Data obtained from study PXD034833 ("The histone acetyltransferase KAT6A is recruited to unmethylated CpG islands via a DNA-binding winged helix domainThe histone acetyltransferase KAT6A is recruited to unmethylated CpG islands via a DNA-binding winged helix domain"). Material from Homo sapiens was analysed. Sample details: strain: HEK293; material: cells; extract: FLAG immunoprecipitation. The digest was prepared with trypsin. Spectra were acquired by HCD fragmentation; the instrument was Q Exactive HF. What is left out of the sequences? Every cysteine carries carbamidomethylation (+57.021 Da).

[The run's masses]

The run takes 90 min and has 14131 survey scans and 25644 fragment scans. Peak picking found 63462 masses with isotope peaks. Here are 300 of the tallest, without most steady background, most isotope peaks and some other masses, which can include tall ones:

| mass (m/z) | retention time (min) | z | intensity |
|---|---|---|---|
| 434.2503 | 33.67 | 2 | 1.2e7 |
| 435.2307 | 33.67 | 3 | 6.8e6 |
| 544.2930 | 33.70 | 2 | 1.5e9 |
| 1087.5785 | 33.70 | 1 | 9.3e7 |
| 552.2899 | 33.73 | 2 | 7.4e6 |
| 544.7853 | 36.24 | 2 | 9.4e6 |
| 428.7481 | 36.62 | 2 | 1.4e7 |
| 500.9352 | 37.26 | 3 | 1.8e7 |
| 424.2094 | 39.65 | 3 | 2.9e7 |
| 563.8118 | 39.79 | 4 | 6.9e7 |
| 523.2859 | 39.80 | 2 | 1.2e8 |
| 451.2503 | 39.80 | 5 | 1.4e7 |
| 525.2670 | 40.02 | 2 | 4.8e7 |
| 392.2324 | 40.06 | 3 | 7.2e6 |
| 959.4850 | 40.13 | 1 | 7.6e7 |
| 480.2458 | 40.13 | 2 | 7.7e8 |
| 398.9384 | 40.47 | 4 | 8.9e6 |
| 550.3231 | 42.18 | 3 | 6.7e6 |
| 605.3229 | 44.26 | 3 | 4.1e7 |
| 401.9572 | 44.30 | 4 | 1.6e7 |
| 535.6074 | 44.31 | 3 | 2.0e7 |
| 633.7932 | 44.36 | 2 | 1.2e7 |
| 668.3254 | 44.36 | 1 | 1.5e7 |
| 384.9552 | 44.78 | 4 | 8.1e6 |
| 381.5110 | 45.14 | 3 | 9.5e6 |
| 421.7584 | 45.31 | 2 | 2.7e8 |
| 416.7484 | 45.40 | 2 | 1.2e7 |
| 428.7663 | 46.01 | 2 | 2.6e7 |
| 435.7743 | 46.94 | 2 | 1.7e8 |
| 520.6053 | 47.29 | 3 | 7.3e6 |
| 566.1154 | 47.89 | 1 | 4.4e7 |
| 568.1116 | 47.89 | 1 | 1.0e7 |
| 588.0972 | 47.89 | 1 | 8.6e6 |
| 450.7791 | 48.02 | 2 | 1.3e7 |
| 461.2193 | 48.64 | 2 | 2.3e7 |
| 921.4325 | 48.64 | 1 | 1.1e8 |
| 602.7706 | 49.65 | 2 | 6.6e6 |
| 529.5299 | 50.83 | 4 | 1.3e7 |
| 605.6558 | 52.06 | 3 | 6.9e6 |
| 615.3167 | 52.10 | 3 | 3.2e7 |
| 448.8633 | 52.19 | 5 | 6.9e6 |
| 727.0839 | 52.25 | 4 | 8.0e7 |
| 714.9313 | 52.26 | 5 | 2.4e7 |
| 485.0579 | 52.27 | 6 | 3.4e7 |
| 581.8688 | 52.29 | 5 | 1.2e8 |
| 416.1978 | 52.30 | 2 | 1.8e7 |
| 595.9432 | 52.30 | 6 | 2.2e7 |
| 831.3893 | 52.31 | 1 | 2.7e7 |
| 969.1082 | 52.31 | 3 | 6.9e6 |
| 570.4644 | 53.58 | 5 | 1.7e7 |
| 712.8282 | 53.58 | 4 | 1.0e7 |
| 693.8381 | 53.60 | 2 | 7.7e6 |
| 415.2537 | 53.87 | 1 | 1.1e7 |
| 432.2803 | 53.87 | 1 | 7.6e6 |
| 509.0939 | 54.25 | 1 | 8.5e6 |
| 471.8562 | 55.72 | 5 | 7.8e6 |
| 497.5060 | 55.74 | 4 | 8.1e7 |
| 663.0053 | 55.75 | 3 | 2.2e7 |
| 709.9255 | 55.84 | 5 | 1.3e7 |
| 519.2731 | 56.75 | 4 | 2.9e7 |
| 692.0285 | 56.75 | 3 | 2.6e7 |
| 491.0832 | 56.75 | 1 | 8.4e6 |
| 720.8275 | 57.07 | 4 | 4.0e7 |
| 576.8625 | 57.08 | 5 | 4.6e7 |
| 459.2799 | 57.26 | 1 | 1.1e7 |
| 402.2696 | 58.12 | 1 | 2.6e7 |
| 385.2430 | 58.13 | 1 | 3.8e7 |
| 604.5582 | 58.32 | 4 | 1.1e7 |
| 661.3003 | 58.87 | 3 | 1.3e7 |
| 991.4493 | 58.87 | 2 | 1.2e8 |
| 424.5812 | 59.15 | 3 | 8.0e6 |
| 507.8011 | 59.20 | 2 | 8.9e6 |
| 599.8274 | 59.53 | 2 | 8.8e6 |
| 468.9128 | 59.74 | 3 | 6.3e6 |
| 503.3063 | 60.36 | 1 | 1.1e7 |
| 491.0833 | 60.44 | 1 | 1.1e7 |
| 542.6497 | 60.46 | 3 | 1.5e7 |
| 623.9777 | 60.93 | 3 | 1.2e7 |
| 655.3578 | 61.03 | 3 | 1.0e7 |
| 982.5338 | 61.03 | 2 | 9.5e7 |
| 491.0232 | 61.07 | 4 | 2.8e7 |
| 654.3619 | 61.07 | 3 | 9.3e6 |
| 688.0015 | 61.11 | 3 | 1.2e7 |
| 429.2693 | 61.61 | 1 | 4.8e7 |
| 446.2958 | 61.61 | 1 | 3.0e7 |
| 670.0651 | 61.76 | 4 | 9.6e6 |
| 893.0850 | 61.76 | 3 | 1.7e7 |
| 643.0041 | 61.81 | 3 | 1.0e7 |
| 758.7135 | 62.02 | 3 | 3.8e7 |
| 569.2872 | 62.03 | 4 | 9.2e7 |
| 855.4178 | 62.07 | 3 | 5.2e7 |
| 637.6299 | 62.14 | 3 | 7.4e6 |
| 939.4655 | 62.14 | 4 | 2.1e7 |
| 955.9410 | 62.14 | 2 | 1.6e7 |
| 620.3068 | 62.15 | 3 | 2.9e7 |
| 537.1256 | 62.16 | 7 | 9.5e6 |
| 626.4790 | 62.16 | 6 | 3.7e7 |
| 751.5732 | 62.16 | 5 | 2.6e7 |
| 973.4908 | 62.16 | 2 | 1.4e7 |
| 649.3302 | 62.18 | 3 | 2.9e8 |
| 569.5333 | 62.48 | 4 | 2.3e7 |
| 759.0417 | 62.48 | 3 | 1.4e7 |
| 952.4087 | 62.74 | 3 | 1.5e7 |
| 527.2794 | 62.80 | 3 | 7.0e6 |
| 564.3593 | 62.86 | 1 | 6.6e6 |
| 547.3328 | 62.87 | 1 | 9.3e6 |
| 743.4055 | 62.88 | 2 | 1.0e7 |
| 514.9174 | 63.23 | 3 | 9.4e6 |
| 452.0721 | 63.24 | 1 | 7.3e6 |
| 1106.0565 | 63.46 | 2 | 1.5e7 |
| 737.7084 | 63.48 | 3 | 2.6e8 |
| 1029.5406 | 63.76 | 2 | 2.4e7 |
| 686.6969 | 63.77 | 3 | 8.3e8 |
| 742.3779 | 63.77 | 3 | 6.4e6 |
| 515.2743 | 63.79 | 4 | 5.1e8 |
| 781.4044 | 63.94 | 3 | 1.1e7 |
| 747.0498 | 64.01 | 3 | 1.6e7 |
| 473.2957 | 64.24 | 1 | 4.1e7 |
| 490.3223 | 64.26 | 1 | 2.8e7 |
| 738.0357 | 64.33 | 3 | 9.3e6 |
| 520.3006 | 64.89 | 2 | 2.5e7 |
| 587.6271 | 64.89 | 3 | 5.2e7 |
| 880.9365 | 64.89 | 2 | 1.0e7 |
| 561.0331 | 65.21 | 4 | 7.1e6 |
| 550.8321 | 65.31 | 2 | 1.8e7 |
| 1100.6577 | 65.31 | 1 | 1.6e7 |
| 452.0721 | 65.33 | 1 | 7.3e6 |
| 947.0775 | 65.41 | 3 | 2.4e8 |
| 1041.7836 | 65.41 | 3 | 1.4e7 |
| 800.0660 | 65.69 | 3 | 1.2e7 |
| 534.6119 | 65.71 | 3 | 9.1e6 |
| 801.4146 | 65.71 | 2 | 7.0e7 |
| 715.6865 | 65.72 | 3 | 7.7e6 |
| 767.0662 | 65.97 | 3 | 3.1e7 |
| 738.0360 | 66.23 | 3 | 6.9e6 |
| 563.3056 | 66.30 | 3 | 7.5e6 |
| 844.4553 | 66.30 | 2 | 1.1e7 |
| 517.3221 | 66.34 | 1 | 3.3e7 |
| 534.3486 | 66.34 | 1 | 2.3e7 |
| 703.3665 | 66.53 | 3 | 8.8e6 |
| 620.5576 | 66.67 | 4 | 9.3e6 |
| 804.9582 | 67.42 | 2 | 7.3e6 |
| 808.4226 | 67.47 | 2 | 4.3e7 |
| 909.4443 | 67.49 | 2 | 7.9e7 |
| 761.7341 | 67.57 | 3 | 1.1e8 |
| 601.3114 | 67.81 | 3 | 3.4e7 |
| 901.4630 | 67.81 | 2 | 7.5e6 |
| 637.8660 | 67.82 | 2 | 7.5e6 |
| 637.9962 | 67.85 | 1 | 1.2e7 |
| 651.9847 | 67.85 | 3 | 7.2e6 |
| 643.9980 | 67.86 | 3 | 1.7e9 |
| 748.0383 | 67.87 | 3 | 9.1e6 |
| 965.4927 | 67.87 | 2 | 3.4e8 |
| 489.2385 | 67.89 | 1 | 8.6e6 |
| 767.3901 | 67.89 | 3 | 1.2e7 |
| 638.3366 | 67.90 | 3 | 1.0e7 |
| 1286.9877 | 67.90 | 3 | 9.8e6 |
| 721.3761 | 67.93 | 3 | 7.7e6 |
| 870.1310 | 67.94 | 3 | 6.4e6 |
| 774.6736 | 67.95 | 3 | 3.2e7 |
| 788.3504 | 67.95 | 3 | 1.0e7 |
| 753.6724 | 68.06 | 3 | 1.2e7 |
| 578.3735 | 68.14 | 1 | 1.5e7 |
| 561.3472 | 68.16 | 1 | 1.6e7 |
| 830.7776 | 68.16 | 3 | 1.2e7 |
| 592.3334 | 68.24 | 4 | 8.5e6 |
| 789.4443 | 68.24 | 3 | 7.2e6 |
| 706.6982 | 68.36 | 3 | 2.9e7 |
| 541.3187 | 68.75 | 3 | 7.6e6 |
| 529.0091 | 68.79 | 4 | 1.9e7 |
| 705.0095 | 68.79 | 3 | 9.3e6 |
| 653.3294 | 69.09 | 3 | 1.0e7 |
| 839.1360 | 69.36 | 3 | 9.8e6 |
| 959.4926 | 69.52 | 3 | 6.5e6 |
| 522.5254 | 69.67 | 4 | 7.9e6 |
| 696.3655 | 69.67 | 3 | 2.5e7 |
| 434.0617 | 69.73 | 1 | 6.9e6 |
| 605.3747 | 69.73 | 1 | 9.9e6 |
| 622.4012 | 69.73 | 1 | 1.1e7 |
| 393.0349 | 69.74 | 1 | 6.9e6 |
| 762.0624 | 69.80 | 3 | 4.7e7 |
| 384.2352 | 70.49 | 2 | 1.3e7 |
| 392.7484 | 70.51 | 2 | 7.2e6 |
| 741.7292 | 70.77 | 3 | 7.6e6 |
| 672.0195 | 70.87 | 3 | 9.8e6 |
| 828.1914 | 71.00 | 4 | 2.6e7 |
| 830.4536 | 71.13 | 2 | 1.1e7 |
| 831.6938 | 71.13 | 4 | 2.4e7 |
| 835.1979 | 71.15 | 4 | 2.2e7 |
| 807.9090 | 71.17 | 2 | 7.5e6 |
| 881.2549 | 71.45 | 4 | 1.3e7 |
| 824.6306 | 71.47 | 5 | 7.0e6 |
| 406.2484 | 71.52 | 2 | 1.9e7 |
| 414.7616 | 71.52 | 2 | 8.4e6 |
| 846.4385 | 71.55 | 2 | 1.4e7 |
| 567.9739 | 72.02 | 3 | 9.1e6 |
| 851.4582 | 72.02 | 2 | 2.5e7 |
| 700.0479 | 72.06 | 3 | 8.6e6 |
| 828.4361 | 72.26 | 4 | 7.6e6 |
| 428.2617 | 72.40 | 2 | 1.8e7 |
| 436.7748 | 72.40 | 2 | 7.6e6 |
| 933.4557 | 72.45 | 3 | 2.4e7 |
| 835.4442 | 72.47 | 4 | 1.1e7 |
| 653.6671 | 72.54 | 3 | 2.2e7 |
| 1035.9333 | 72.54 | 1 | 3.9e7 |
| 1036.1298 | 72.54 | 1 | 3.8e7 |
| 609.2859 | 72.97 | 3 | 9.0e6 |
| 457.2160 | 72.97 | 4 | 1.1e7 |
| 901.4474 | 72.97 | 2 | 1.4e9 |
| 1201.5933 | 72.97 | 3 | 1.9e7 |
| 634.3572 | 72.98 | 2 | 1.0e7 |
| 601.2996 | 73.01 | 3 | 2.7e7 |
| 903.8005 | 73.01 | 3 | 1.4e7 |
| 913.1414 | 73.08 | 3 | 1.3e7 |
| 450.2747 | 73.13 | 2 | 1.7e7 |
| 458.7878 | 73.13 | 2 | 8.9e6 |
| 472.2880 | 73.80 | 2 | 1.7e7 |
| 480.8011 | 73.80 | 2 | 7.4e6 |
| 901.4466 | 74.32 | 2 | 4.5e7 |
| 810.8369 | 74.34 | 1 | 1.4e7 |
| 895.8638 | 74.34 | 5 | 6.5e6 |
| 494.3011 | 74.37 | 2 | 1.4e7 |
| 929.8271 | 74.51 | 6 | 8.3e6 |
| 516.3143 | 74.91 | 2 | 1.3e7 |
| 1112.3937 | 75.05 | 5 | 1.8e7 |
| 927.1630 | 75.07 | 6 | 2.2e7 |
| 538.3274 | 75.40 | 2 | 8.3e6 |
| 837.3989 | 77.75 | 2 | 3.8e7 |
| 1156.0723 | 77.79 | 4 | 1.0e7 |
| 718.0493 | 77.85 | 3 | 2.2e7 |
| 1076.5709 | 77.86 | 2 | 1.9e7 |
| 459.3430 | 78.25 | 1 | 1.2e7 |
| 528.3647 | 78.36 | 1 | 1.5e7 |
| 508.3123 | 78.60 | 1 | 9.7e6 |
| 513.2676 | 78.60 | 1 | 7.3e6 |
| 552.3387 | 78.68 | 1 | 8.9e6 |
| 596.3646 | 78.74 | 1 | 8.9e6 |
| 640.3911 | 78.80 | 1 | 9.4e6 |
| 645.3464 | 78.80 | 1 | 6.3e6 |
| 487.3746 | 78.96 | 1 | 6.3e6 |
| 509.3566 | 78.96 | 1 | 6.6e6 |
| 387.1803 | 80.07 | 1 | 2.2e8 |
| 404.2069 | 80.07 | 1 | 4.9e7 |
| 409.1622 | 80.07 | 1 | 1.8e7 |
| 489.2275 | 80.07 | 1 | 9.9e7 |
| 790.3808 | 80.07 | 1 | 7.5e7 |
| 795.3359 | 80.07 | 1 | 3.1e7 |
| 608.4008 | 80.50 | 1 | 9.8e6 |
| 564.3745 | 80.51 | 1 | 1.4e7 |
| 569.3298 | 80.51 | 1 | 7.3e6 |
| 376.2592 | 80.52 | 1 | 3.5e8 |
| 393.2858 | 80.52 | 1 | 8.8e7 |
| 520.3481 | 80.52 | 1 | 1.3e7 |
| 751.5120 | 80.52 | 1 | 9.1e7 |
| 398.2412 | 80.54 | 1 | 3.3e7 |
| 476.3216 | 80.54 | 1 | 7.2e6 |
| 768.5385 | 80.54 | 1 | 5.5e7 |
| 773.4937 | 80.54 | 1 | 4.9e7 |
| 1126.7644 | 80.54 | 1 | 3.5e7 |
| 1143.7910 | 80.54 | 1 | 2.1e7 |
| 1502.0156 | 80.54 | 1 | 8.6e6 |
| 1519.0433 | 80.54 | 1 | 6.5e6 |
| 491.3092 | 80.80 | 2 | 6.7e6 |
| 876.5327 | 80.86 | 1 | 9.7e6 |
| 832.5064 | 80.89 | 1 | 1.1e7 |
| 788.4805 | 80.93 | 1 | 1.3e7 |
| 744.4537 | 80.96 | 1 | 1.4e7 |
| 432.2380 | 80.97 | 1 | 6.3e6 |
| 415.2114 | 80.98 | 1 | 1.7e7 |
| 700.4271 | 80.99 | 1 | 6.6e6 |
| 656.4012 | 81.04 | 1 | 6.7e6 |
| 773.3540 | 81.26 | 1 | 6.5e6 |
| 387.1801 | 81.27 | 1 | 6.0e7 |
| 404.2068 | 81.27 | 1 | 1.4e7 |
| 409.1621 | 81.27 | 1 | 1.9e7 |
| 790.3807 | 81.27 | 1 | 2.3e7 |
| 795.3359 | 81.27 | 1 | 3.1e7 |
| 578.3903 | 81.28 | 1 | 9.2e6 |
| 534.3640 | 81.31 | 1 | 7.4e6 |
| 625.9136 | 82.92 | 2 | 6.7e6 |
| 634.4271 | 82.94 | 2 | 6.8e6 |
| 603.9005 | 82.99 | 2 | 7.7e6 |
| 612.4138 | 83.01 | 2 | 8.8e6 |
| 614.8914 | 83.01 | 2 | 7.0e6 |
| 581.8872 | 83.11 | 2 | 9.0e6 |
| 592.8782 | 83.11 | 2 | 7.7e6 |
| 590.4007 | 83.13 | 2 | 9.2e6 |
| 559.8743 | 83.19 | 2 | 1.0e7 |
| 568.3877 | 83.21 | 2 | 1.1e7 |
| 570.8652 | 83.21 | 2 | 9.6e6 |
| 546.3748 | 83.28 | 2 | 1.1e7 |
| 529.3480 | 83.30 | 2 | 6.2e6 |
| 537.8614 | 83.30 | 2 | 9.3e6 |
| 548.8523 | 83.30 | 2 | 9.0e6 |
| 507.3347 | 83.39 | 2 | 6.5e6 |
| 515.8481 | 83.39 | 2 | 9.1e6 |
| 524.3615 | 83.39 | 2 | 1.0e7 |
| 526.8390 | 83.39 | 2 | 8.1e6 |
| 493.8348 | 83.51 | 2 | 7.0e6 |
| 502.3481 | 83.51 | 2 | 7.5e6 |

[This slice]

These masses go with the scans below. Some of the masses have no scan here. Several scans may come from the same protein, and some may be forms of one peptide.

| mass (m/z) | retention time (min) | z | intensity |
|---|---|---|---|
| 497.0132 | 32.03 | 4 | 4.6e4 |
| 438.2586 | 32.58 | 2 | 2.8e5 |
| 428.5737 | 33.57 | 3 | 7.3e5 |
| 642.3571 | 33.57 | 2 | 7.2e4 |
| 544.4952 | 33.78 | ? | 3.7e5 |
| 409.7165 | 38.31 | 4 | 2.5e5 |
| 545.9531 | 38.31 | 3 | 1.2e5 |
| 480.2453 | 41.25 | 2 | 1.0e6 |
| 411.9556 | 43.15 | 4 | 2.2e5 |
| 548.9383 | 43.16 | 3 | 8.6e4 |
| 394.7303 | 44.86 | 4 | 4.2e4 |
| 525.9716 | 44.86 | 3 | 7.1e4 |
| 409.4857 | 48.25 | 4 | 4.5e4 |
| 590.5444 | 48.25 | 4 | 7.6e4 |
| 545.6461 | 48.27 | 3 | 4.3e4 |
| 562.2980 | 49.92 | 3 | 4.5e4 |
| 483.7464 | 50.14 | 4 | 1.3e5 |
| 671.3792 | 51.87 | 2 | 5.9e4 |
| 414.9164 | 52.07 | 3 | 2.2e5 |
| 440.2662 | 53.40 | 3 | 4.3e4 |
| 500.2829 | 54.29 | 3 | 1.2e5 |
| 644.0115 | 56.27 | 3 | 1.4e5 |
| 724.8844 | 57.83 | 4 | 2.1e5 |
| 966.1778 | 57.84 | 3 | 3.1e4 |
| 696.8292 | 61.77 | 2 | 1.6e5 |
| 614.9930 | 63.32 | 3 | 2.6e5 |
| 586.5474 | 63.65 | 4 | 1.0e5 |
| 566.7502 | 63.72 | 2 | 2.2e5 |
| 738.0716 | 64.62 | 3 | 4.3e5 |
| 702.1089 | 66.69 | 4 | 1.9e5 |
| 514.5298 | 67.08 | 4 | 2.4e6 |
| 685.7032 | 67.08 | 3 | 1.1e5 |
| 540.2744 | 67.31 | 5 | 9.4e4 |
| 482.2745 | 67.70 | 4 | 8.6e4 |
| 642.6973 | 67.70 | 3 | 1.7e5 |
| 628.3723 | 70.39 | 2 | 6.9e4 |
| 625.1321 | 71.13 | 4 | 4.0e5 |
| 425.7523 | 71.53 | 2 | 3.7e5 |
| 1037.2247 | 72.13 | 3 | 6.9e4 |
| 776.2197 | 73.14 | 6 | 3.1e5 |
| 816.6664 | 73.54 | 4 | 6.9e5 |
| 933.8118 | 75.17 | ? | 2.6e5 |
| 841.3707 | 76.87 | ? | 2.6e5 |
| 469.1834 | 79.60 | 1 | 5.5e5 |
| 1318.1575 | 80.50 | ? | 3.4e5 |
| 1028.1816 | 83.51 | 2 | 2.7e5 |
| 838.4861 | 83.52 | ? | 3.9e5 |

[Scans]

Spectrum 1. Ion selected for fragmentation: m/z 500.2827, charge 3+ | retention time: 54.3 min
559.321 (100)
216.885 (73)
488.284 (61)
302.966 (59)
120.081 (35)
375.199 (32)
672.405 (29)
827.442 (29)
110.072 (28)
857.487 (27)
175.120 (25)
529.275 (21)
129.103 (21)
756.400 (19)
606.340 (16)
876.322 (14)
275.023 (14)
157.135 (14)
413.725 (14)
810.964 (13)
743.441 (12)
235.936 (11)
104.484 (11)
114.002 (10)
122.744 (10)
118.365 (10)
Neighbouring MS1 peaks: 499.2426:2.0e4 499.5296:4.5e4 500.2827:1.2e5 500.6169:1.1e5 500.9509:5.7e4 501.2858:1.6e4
What each peak is:
175.12	y1
375.20	y3
488.28	y4
559.32	y5
672.41	y6
743.44	y7
857.49	y9
529.28	b6
756.40	b9
827.44	b10
Candidate: NKGSAALGGALALAER - 98%

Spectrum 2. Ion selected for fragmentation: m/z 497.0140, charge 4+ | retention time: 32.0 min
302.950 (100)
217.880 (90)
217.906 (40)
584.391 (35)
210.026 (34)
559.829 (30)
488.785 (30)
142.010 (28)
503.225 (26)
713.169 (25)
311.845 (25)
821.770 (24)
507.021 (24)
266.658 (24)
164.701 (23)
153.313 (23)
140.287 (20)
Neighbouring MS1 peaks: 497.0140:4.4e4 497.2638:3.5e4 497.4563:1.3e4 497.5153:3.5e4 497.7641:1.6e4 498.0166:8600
What each peak is:
584.39	y5
488.79	y9++
559.83	y11++
Candidate: HQPASASSTAASPAHPAKLR - 60%

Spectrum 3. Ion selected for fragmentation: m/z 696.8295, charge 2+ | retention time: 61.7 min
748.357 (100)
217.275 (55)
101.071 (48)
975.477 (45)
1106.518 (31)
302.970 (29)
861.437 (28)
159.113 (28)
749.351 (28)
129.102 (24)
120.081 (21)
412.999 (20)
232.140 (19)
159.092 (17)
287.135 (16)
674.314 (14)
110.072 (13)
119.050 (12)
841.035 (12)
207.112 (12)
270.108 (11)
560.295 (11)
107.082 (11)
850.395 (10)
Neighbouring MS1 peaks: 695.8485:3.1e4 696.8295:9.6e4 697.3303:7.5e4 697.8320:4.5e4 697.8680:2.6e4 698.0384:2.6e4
What each peak is:
232.14	y2
560.30	y5
748.36	y7
861.44	y8
975.48	y9
1106.52	y10
287.14	b3
674.31	y6-NH3
270.11	b3-NH3
101.07	immonium Q
159.09	immonium W
Candidate: ASQMNLGMAAWGR - 99%

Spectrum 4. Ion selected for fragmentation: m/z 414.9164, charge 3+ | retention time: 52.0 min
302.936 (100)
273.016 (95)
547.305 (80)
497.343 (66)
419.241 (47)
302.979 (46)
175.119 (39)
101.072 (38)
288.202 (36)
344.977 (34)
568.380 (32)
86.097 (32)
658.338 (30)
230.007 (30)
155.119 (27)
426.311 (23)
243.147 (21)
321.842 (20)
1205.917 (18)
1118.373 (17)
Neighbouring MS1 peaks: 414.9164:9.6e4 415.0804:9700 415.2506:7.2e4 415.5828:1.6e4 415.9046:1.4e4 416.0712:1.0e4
What each peak is:
175.12	y1
288.20	y2
419.24	y3
547.31	y4
426.31	b4
497.34	b5
568.38	b6
658.34	y5-NH3
86.10	immonium L/I
101.07	immonium Q
Candidate: KLLAAAQQMLR - 99%

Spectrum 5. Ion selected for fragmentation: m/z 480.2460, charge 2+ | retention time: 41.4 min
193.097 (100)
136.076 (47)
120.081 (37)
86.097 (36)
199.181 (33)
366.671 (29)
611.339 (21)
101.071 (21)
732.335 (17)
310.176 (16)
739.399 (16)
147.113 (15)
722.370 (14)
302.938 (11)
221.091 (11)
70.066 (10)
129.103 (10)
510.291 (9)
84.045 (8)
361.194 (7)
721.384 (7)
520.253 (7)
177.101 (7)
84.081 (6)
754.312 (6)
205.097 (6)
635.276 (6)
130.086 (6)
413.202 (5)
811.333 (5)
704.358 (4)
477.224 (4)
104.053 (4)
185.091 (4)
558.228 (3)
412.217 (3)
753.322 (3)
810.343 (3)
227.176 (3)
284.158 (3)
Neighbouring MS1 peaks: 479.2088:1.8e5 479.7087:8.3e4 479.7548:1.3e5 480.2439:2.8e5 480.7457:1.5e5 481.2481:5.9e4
What each peak is:
147.11	y1
510.29	y4
205.10	b2
129.10	y1-H2O
130.09	y1-NH3
177.10	a2
84.08	immonium K-NH3
86.10	immonium L/I
120.08	immonium F
136.08	immonium Y
Candidate: GFSSASYLK - 90%

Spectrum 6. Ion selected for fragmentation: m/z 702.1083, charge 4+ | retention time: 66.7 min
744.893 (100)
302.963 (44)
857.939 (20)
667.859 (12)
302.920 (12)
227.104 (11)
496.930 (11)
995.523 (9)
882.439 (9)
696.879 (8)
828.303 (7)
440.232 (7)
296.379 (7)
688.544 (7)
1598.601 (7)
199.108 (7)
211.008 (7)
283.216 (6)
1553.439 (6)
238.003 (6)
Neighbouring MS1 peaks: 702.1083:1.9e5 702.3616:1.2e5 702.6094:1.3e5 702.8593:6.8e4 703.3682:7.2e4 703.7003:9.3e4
What each peak is:
440.23	y3
882.44	y7
995.52	y8
667.86	y11++
744.89	y13++
496.93	y13+++
857.94	y15++
199.11	internal PE-CO
227.10	internal PE
Candidate: MKISSLEASGSPEPGPELLAEELQHR - 60%

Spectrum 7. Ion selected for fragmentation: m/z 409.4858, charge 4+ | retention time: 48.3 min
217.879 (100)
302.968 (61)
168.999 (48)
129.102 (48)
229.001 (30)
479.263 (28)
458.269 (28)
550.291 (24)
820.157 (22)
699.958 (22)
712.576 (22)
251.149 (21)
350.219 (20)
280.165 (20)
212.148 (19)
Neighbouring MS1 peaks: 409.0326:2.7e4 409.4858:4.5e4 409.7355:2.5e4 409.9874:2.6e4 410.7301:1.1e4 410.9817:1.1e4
What each peak is:
458.27	y9++
251.15	b2
350.22	b3
479.26	b4
550.29	b5
129.10	y1-H2O
Candidate: LHVEAAVAEGAKNVVK - 90%

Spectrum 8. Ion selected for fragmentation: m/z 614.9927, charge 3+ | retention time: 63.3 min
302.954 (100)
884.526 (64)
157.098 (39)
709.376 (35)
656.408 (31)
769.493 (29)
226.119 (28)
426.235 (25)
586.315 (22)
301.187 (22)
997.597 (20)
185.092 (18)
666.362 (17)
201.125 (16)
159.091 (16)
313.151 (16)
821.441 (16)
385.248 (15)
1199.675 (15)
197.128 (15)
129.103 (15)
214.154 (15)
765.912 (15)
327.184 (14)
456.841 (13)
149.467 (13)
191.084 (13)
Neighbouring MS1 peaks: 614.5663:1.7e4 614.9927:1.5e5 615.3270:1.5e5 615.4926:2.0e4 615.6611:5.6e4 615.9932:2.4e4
What each peak is:
301.19	y3
656.41	y6
769.49	y7
385.25	y7++
884.53	y8
997.60	y9
1199.68	y11
709.38	y13++
765.91	y14++
185.09	b2
313.15	b3
426.24	b4
129.10	y1-H2O
157.10	a2
201.13	internal IS
226.12	internal PQ
Candidate: SPQISMSDIDLNLKGPK - 99%

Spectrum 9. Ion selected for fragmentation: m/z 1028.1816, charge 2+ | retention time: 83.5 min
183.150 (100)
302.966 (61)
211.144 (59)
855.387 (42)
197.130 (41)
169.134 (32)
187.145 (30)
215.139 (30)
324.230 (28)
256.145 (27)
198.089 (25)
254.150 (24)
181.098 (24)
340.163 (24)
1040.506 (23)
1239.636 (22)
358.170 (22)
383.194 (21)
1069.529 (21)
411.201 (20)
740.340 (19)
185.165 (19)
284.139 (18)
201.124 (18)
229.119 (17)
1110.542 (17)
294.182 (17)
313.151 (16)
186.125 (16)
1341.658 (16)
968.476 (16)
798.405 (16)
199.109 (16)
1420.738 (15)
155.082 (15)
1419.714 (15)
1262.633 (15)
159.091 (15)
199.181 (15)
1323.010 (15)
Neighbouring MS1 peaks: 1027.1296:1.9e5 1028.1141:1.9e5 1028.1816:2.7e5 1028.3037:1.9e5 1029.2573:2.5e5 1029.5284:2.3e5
What each peak is: none made
Candidate: no confident match

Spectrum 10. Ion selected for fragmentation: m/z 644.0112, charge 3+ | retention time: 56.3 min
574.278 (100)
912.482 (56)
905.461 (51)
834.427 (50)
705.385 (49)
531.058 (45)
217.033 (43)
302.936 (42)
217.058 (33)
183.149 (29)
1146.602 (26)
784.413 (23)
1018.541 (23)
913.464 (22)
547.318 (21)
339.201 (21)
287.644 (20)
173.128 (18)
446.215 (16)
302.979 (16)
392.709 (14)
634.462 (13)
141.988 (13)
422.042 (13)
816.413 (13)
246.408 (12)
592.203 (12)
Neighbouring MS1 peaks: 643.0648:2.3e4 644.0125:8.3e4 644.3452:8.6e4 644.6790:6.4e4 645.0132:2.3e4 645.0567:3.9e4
What each peak is:
547.32	y5
705.39	y7
834.43	y8
905.46	y9
1018.54	y10
1146.60	y11
446.22	b4
574.28	b5
287.64	b5++
784.41	b7
392.71	b7++
912.48	b8
816.41	y8-H2O
339.20	internal QPI
Candidate: RASMQPIQIAEGTGITTR - 90%

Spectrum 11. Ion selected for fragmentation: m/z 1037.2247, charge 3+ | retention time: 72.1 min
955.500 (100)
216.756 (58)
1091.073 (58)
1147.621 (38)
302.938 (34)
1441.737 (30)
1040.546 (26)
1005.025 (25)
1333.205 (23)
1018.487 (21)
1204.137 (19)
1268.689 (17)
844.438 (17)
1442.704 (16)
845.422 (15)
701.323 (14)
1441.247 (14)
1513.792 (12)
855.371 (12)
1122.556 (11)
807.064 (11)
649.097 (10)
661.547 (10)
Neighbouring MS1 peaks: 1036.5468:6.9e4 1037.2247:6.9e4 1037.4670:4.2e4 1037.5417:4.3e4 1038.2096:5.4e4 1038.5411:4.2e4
What each peak is:
844.44	y7
1018.49	y9
955.50	y19++
1005.03	y20++
1040.55	y21++
1091.07	y22++
1147.62	y23++
1204.14	y24++
1441.25	y28++
701.32	b6
1441.74	y28++ iso1
Candidate: LLGCEQLLTAVPGRSPAAALASSPSEGWLR via the M+2 peak - 85%

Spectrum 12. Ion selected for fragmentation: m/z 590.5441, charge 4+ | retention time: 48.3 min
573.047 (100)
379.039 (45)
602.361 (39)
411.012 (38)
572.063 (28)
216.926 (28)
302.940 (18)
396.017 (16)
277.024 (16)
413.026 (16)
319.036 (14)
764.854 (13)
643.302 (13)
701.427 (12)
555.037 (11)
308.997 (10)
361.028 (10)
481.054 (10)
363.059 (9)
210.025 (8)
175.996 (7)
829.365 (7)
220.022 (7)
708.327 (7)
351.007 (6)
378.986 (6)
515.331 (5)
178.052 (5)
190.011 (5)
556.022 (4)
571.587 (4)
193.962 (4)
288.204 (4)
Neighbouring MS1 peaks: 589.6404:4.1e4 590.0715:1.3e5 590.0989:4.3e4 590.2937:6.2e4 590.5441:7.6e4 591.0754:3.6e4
What each peak is: none made
Candidate: unassigned

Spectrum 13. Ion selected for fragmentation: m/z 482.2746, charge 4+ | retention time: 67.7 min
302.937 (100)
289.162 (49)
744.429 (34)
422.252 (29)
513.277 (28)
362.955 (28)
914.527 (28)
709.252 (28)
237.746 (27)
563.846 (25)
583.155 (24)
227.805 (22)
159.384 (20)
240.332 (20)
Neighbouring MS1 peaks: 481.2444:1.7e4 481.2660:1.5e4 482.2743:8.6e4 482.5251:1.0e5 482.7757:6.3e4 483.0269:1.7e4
What each peak is:
289.16	y2
744.43	y6
422.25	y7++
914.53	y8
563.85	y10++
513.28	b5
Candidate: GRGELASEVLAVLKVDNR - 90%

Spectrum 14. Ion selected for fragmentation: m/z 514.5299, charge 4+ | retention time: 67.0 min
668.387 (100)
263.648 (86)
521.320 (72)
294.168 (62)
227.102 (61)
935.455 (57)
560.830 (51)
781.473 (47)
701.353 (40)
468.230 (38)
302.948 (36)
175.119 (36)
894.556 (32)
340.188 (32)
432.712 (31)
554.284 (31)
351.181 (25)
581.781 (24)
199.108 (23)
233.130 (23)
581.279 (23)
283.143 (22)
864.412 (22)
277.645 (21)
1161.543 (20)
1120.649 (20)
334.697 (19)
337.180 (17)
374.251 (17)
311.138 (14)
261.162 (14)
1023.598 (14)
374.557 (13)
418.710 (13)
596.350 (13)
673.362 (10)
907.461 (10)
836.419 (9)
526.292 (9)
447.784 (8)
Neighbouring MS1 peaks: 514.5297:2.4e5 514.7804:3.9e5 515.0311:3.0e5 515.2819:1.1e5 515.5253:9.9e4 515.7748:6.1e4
What each peak is:
175.12	y1
374.25	y3
521.32	y4
261.16	y4++
668.39	y5
334.70	y5++
781.47	y6
894.56	y7
447.78	y7++
1023.60	y8
1120.65	y9
560.83	y9++
596.35	y10++
294.17	b2
554.28	b4
277.65	b4++
701.35	b5
351.18	b5++
864.41	b6
432.71	b6++
935.46	b7
468.23	b7++
1161.54	b9
581.28	b9++
526.29	a4
673.36	a5
836.42	a6
907.46	a7
199.11	internal PE-CO
227.10	internal PE
283.14	internal YF-CO
311.14	internal YF
340.19	internal PEL
581.78	b9++ iso1
Candidate: RHPYFYAPELLFFAKR - 99%

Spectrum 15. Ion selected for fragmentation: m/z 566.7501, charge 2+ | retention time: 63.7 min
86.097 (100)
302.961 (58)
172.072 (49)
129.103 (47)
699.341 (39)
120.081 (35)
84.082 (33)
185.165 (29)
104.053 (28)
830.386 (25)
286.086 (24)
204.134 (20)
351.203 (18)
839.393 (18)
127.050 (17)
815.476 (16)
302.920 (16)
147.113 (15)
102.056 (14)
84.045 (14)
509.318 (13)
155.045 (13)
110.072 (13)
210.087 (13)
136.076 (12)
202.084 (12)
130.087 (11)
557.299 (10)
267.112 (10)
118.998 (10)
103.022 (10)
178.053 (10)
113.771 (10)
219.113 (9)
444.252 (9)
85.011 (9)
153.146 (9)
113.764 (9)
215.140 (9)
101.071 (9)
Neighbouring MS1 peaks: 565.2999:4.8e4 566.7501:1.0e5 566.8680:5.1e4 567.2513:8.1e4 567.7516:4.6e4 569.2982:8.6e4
What each peak is:
147.11	y1
204.13	y2
351.20	y3
699.34	y6
830.39	y7
172.07	b2
129.10	y1-H2O
130.09	y1-NH3
155.05	b2-NH3
286.09	b3-NH3
84.08	immonium K-NH3
104.05	immonium M
120.08	immonium F
Candidate: GNMMSNFFGK - 99%

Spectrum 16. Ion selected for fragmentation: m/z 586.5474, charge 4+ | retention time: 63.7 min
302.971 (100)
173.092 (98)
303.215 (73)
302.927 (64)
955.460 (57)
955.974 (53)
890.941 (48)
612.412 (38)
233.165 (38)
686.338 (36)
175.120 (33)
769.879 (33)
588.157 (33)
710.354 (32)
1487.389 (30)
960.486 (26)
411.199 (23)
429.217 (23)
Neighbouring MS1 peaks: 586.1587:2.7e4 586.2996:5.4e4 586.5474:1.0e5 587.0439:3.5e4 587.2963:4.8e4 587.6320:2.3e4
What each peak is:
175.12	y1
303.22	y2
710.35	y5
769.88	y13++
890.94	y15++
955.46	y16++
686.34	y17+++
173.09	b2
411.20	y6-NH3++
Candidate: TALFEEISRSGELAQEYDKR via the M+1 peak - 90%

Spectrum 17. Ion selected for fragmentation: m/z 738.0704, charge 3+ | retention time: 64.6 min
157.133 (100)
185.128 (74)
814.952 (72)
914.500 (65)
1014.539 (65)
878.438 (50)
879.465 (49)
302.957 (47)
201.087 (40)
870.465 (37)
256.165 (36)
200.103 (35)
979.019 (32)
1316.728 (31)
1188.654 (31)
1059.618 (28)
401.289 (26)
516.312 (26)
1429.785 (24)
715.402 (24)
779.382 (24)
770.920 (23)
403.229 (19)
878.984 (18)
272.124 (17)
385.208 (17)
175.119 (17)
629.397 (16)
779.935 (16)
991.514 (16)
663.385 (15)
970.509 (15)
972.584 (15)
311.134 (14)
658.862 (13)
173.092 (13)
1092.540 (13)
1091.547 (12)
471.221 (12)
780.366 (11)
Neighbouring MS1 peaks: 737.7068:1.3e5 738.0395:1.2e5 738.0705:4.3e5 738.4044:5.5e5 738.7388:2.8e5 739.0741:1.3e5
What each peak is:
175.12	y1
401.29	y3
516.31	y4
629.40	y5
972.58	y8
1059.62	y9
1188.65	y10
1316.73	y11
658.86	y11++
715.40	y12++
814.95	y14++
878.98	y15++
914.50	y16++
979.02	y17++
1014.54	y18++
185.13	b2
256.17	b3
385.21	b4
770.92	y13-NH3++
870.47	y15-NH3++
970.51	y17-NH3++
879.47	b9-NH3
157.13	a2
173.09	internal AE-CO
200.10	internal AQ
201.09	internal AE
272.12	internal AEA
Candidate: ALAEAQAQLQESSQKLDLLR - 99%
Probably mixed in: LGEHNIDVLEGNEQFINAAK [z=3] - y4 403.23, y6 663.39, b8 878.44, y10 1091.55

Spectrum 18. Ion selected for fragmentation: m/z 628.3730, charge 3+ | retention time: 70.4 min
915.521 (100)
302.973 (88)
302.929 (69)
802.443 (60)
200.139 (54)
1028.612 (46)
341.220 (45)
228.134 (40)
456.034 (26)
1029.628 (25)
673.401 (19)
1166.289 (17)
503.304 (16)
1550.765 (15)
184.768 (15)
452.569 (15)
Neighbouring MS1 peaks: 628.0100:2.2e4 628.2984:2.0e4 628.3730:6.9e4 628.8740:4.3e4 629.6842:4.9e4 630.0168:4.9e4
What each peak is:
802.44	y7
915.52	y8
1028.61	y9
Candidate: LRQLEKSLLQALN[Deamidated]EVK - 30%; else LRQLEKSLLQ[Deamidated]ALNEVK - 25%

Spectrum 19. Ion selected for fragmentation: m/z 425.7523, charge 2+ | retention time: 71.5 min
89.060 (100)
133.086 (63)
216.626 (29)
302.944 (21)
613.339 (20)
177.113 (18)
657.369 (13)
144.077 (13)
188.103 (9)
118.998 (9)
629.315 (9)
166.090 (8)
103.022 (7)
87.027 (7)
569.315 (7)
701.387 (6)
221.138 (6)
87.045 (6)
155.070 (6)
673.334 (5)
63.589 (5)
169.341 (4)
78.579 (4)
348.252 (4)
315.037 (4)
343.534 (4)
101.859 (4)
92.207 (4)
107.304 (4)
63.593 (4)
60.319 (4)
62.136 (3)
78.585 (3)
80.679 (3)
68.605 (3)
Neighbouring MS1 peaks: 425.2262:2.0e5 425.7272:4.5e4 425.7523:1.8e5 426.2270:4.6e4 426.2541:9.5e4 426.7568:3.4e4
What each peak is: none made
Candidate: no reliable match

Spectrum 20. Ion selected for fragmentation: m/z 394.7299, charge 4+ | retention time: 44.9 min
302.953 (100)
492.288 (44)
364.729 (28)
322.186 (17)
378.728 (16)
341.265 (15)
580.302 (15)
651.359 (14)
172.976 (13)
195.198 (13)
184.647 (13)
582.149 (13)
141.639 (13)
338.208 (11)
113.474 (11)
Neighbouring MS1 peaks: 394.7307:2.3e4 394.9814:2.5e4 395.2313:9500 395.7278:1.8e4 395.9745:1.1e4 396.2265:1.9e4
What each peak is:
322.19	b5++
378.73	b6++
492.29	b8++
Candidate: RRTTQIINITMTK - 90%

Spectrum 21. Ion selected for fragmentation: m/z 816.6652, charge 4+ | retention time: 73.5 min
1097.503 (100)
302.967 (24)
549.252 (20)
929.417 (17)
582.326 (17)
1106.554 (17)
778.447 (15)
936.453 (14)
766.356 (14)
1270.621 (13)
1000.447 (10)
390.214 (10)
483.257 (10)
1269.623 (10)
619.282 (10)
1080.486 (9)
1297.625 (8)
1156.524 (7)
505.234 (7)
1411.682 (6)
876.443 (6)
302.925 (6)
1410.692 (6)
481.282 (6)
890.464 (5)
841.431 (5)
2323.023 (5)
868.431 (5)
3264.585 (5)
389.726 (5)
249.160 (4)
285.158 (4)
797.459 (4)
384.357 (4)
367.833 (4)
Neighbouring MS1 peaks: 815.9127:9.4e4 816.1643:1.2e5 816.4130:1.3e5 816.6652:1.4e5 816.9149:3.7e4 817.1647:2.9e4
What each peak is:
390.21	y3
505.23	y4
619.28	y5
766.36	y6
929.42	y7
1000.45	y8
1097.50	y9
549.25	y9++
1297.63	y11
1410.69	y12
1080.49	y9-NH3
Candidate: MKETAEAYLGQPVKHAVITVPAYFNDSQR - 90%

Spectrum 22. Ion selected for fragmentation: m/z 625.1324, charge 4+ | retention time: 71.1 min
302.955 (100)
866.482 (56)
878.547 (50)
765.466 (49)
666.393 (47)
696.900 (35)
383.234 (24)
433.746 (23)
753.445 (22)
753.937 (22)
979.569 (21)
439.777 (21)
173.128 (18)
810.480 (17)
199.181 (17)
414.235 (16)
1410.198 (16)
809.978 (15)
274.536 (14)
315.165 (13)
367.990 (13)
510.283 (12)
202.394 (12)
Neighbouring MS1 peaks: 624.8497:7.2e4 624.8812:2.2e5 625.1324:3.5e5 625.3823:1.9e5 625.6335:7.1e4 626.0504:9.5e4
What each peak is: none made
Candidate: none found

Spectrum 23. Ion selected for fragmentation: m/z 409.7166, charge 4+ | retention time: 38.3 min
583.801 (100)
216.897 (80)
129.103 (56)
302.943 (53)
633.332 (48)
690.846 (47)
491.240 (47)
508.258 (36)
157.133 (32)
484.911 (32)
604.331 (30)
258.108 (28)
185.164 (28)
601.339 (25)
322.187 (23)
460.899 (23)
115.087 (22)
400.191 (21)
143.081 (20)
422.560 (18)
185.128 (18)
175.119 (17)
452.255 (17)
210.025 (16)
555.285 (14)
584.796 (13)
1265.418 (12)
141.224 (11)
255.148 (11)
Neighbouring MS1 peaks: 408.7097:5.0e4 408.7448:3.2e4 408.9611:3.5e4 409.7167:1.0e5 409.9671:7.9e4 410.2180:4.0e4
What each peak is:
175.12	y1
322.19	y2
491.24	y8++
555.29	y9++
583.80	y10++
633.33	y11++
422.56	y11+++
690.85	y12++
460.90	y12+++
508.26	y14+++
185.13	b2
584.80	b12-NH3++
157.13	a2
115.09	internal AA-CO
143.08	internal AA
258.11	internal AAD
Candidate: LAADVGKSGTEREFR - 99%

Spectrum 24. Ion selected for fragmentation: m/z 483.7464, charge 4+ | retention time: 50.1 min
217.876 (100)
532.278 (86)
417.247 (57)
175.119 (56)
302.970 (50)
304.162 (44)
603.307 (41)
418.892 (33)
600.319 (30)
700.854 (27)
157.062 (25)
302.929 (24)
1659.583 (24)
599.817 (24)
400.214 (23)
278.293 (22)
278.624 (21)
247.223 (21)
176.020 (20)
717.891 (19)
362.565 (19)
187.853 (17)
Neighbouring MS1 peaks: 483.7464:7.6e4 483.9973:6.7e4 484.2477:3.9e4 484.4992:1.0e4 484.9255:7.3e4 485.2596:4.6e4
What each peak is:
175.12	y1
304.16	y2
417.25	y3
532.28	y4
603.31	y5
599.82	b10++
400.21	b10+++
700.85	b12++
600.32	b10++ iso1
Candidate: SDIKLFKHNDMADLER - 90%

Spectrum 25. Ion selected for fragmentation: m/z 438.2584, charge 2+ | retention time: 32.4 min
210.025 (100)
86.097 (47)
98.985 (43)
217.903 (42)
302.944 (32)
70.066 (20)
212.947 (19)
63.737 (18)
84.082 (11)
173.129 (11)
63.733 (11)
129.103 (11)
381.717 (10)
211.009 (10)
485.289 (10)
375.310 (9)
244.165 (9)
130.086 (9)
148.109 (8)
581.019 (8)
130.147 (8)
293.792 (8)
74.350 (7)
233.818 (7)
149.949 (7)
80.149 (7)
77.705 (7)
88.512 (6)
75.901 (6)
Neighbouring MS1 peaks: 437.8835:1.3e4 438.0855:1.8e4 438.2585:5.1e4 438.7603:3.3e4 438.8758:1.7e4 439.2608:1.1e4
What each peak is:
244.17	y2
381.72	y6++
485.29	b4
129.10	y1-H2O
130.09	y1-NH3
173.13	a2
70.07	immonium P
84.08	immonium K-NH3
86.10	immonium L/I
Candidate: LSQRFPK - 45%

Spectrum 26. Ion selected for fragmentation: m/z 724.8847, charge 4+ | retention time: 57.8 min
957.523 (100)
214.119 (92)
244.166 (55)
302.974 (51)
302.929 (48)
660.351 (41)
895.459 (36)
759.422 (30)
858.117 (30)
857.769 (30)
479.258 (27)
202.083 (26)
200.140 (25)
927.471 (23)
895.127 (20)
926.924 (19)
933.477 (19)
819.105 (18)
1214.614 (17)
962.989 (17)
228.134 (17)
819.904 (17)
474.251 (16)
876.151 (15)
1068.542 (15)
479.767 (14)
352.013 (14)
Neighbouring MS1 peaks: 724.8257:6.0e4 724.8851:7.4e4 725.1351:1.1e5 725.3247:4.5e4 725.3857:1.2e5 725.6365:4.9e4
What each peak is:
244.17	y2
474.25	y4
660.35	y6
759.42	y7
957.52	y9
479.26	y9++
1214.61	y11
819.11	y22+++
895.13	y24+++
214.12	b2
1068.54	y10-NH3
200.14	internal NL-CO
228.13	internal NL
895.46	y24+++ iso1
Candidate: VNLDSEQAVKEEKIVEQPTVSVTEPK - 90%

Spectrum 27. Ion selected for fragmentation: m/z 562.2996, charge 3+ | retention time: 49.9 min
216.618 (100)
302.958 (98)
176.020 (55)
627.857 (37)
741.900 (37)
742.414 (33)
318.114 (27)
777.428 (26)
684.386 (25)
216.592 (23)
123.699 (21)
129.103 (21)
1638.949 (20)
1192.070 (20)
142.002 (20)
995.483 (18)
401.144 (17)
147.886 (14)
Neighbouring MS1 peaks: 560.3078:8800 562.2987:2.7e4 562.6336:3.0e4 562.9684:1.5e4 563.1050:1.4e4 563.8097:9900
What each peak is:
627.86	y11++
684.39	y12++
741.90	y13++
777.43	y14++
318.11	b3
Candidate: MADLQQVAPEATVRR - 90%

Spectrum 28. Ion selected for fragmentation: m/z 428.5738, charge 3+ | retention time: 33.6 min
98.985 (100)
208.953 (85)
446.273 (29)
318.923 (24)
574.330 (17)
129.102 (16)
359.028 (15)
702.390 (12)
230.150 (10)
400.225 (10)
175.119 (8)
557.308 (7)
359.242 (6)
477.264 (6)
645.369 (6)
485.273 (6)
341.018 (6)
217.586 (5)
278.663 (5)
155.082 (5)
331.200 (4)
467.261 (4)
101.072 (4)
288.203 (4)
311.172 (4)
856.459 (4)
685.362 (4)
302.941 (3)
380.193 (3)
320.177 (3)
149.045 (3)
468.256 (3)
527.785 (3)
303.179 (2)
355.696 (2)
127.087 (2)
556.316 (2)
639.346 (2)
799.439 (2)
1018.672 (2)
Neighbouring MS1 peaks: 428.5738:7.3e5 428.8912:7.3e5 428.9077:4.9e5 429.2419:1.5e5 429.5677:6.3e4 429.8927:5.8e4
What each peak is:
175.12	y1
288.20	y2
359.24	y3
446.27	y4
574.33	y5
645.37	y6
702.39	y7
799.44	y8
400.23	y8++
856.46	y9
477.26	y10++
527.79	y11++
230.15	b2
331.20	b3
485.27	b5
639.35	b7
320.18	b7++
355.70	b8++
556.32	y5-H2O
557.31	y5-NH3
278.66	y5-H2O++
685.36	y7-NH3
468.26	y10-H2O++
467.26	b5-H2O
311.17	b7-H2O++
380.19	internal PGPGA
101.07	immonium Q
Candidate: TKTPGPGAQSALR - 99%

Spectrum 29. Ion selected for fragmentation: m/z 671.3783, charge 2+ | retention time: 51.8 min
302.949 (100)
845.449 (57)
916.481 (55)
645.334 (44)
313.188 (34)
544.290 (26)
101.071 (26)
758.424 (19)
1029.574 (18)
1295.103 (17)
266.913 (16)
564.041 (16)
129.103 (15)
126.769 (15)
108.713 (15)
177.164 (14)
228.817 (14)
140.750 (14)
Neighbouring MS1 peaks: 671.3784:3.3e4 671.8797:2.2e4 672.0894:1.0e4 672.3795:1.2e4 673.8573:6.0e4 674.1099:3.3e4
What each peak is:
544.29	y5
645.33	y6
758.42	y7
845.45	y8
916.48	y9
1029.57	y10
313.19	b3
101.07	immonium Q
Candidate: IAQLASITGPQSR - 99%

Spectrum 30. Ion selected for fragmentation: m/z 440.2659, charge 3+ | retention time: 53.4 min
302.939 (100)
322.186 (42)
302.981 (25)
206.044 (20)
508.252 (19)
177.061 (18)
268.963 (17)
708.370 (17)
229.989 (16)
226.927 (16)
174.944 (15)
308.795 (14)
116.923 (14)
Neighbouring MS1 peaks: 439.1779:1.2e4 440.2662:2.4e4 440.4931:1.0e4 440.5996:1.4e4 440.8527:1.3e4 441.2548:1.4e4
What each peak is:
322.19	y2
508.25	y4
708.37	y6
Candidate: KKLQLSLADFR - 90%

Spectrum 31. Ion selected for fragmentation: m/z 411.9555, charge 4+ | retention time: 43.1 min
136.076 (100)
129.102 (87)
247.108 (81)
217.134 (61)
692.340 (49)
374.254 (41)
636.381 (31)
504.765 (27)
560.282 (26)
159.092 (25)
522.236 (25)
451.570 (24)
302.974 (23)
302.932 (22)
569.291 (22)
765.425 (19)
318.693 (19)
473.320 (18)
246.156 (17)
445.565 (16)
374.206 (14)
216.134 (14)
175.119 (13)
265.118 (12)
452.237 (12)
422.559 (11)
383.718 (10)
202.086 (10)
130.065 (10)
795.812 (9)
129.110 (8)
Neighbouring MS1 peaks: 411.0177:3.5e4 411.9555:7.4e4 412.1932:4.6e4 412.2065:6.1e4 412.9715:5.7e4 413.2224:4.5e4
What each peak is:
175.12	y1
246.16	y2
374.25	y3
473.32	y4
636.38	y5
318.69	y5++
765.43	y6
504.77	y8++
569.29	y9++
422.56	y10+++
451.57	y11+++
560.28	y9-H2O++
265.12	a2
216.13	internal SK
136.08	immonium Y
159.09	immonium W
Candidate: EYSKEGWEYVKAR - 99%

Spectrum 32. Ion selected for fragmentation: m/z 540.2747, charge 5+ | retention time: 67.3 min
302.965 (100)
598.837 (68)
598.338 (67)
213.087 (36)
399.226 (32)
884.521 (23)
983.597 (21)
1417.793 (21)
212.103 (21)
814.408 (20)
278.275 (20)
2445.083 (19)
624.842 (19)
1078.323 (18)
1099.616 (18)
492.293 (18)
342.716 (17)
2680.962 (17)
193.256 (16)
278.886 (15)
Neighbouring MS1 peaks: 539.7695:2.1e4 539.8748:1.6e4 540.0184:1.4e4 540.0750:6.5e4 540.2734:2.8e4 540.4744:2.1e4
What each peak is:
884.52	y8
983.60	y9
492.29	y9++
598.34	y11++
399.23	y11+++
598.84	y11++ iso1
Candidate: MPDMHFKAPNISMPDVDLNLKGPK via the M+2 peak - 60%

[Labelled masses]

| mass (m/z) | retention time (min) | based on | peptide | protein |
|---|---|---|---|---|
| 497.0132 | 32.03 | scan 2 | HQPASASSTAASPAHPAKLR (uncertain) | EP400, if the peptide is right |
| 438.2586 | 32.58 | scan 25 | LSQRFPK (only a guess) | ALB, if the peptide is right |
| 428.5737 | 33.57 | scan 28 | TKTPGPGAQSALR | RPS14 |
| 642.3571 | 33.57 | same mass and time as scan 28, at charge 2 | TKTPGPGAQSALR | RPS14 |
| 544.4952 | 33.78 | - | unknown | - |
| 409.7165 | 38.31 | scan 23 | LAADVGKSGTEREFR | SLC25A6 |
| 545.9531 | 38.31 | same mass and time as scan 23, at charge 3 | LAADVGKSGTEREFR | SLC25A6 |
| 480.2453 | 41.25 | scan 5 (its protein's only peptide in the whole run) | GFSSASYLK | PATZ1 (rests on one peptide) |
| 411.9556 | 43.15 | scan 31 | EYSKEGWEYVKAR | MICOS13 |
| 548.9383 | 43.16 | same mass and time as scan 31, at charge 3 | EYSKEGWEYVKAR | MICOS13 |
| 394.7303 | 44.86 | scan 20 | RRTTQIINITMTK | NUMA1 |
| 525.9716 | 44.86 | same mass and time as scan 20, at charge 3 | RRTTQIINITMTK | NUMA1 |
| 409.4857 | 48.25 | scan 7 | LHVEAAVAEGAKNVVK | PKN3 |
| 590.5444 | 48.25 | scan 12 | unknown | - |
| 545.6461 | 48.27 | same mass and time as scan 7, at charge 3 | LHVEAAVAEGAKNVVK | PKN3 |
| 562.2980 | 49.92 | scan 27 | MADLQQVAPEATVRR | DIPK1B |
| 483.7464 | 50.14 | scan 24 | SDIKLFKHNDMADLER | SPTLC1 |
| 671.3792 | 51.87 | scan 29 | IAQLASITGPQSR | EP400 |
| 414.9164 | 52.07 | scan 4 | KLLAAAQQMLR | PKN3 |
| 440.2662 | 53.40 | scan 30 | KKLQLSLADFR | PES1 |
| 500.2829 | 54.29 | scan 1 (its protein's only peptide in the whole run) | NKGSAALGGALALAER | MZT2B (rests on one peptide) |
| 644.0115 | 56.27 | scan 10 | RASMQPIQIAEGTGITTR | NUMA1 |
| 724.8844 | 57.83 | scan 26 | VNLDSEQAVKEEKIVEQPTVSVTEPK | POLD3 |
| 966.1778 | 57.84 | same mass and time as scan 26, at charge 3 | VNLDSEQAVKEEKIVEQPTVSVTEPK | POLD3 |
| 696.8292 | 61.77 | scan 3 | ASQMNLGMAAWGR | PKN3 |
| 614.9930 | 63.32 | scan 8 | SPQISMSDIDLNLKGPK | AHNAK |
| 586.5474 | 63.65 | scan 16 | TALFEEISRSGELAQEYDKR via the M+1 peak | SMC1A |
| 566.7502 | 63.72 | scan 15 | GNMMSNFFGK | POLD3 |
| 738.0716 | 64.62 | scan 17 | ALAEAQAQLQESSQKLDLLR | PKN3 |
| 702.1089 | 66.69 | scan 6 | MKISSLEASGSPEPGPELLAEELQHR (uncertain) | PKN3, if the peptide is right |
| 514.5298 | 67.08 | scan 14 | RHPYFYAPELLFFAKR | ALB |
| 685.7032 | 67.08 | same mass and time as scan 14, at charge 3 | RHPYFYAPELLFFAKR | ALB |
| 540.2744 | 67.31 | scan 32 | MPDMHFKAPNISMPDVDLNLKGPK via the M+2 peak (uncertain) | AHNAK, if the peptide is right |
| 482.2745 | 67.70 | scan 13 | GRGELASEVLAVLKVDNR | PKN3 |
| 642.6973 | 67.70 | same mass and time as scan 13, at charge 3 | GRGELASEVLAVLKVDNR | PKN3 |
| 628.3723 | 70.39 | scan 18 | LRQLEKSLLQALN[Deamidated]EVK (only a guess) | DYNC1H1, if the peptide is right |
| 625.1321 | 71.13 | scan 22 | unknown | - |
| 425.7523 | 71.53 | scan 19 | unknown | - |
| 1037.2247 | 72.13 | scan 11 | LLGCEQLLTAVPGRSPAAALASSPSEGWLR via the M+2 peak | PKN3 |
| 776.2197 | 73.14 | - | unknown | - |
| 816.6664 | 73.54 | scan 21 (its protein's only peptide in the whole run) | MKETAEAYLGQPVKHAVITVPAYFNDSQR | HSPA6 (rests on one peptide) |
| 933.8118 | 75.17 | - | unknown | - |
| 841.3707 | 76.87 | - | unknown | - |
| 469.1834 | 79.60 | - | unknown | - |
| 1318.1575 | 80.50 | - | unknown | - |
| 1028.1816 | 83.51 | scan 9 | unknown | - |
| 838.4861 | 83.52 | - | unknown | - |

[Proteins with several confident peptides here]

- Scans 3, 4, 7, 11, 13 and 17: 6 peptides of Serine/threonine-protein kinase N3 (PKN3, Q6P5Z2). These scans cover residues 140-150, 187-202, 214-233, 285-314, 322-339 and 444-456 of its 889 residues. Scan 6 may belong here too.
- Scans 10 and 20: 2 peptides of Nuclear mitotic apparatus protein 1 (NUMA1, Q14980). These scans cover residues 1809-1821 and 1967-1984 of its 2115 residues.
- Scans 15 and 26: 2 peptides of DNA polymerase delta subunit 3 (POLD3, Q15054). These scans cover residues 232-241 and 249-274 of its 466 residues.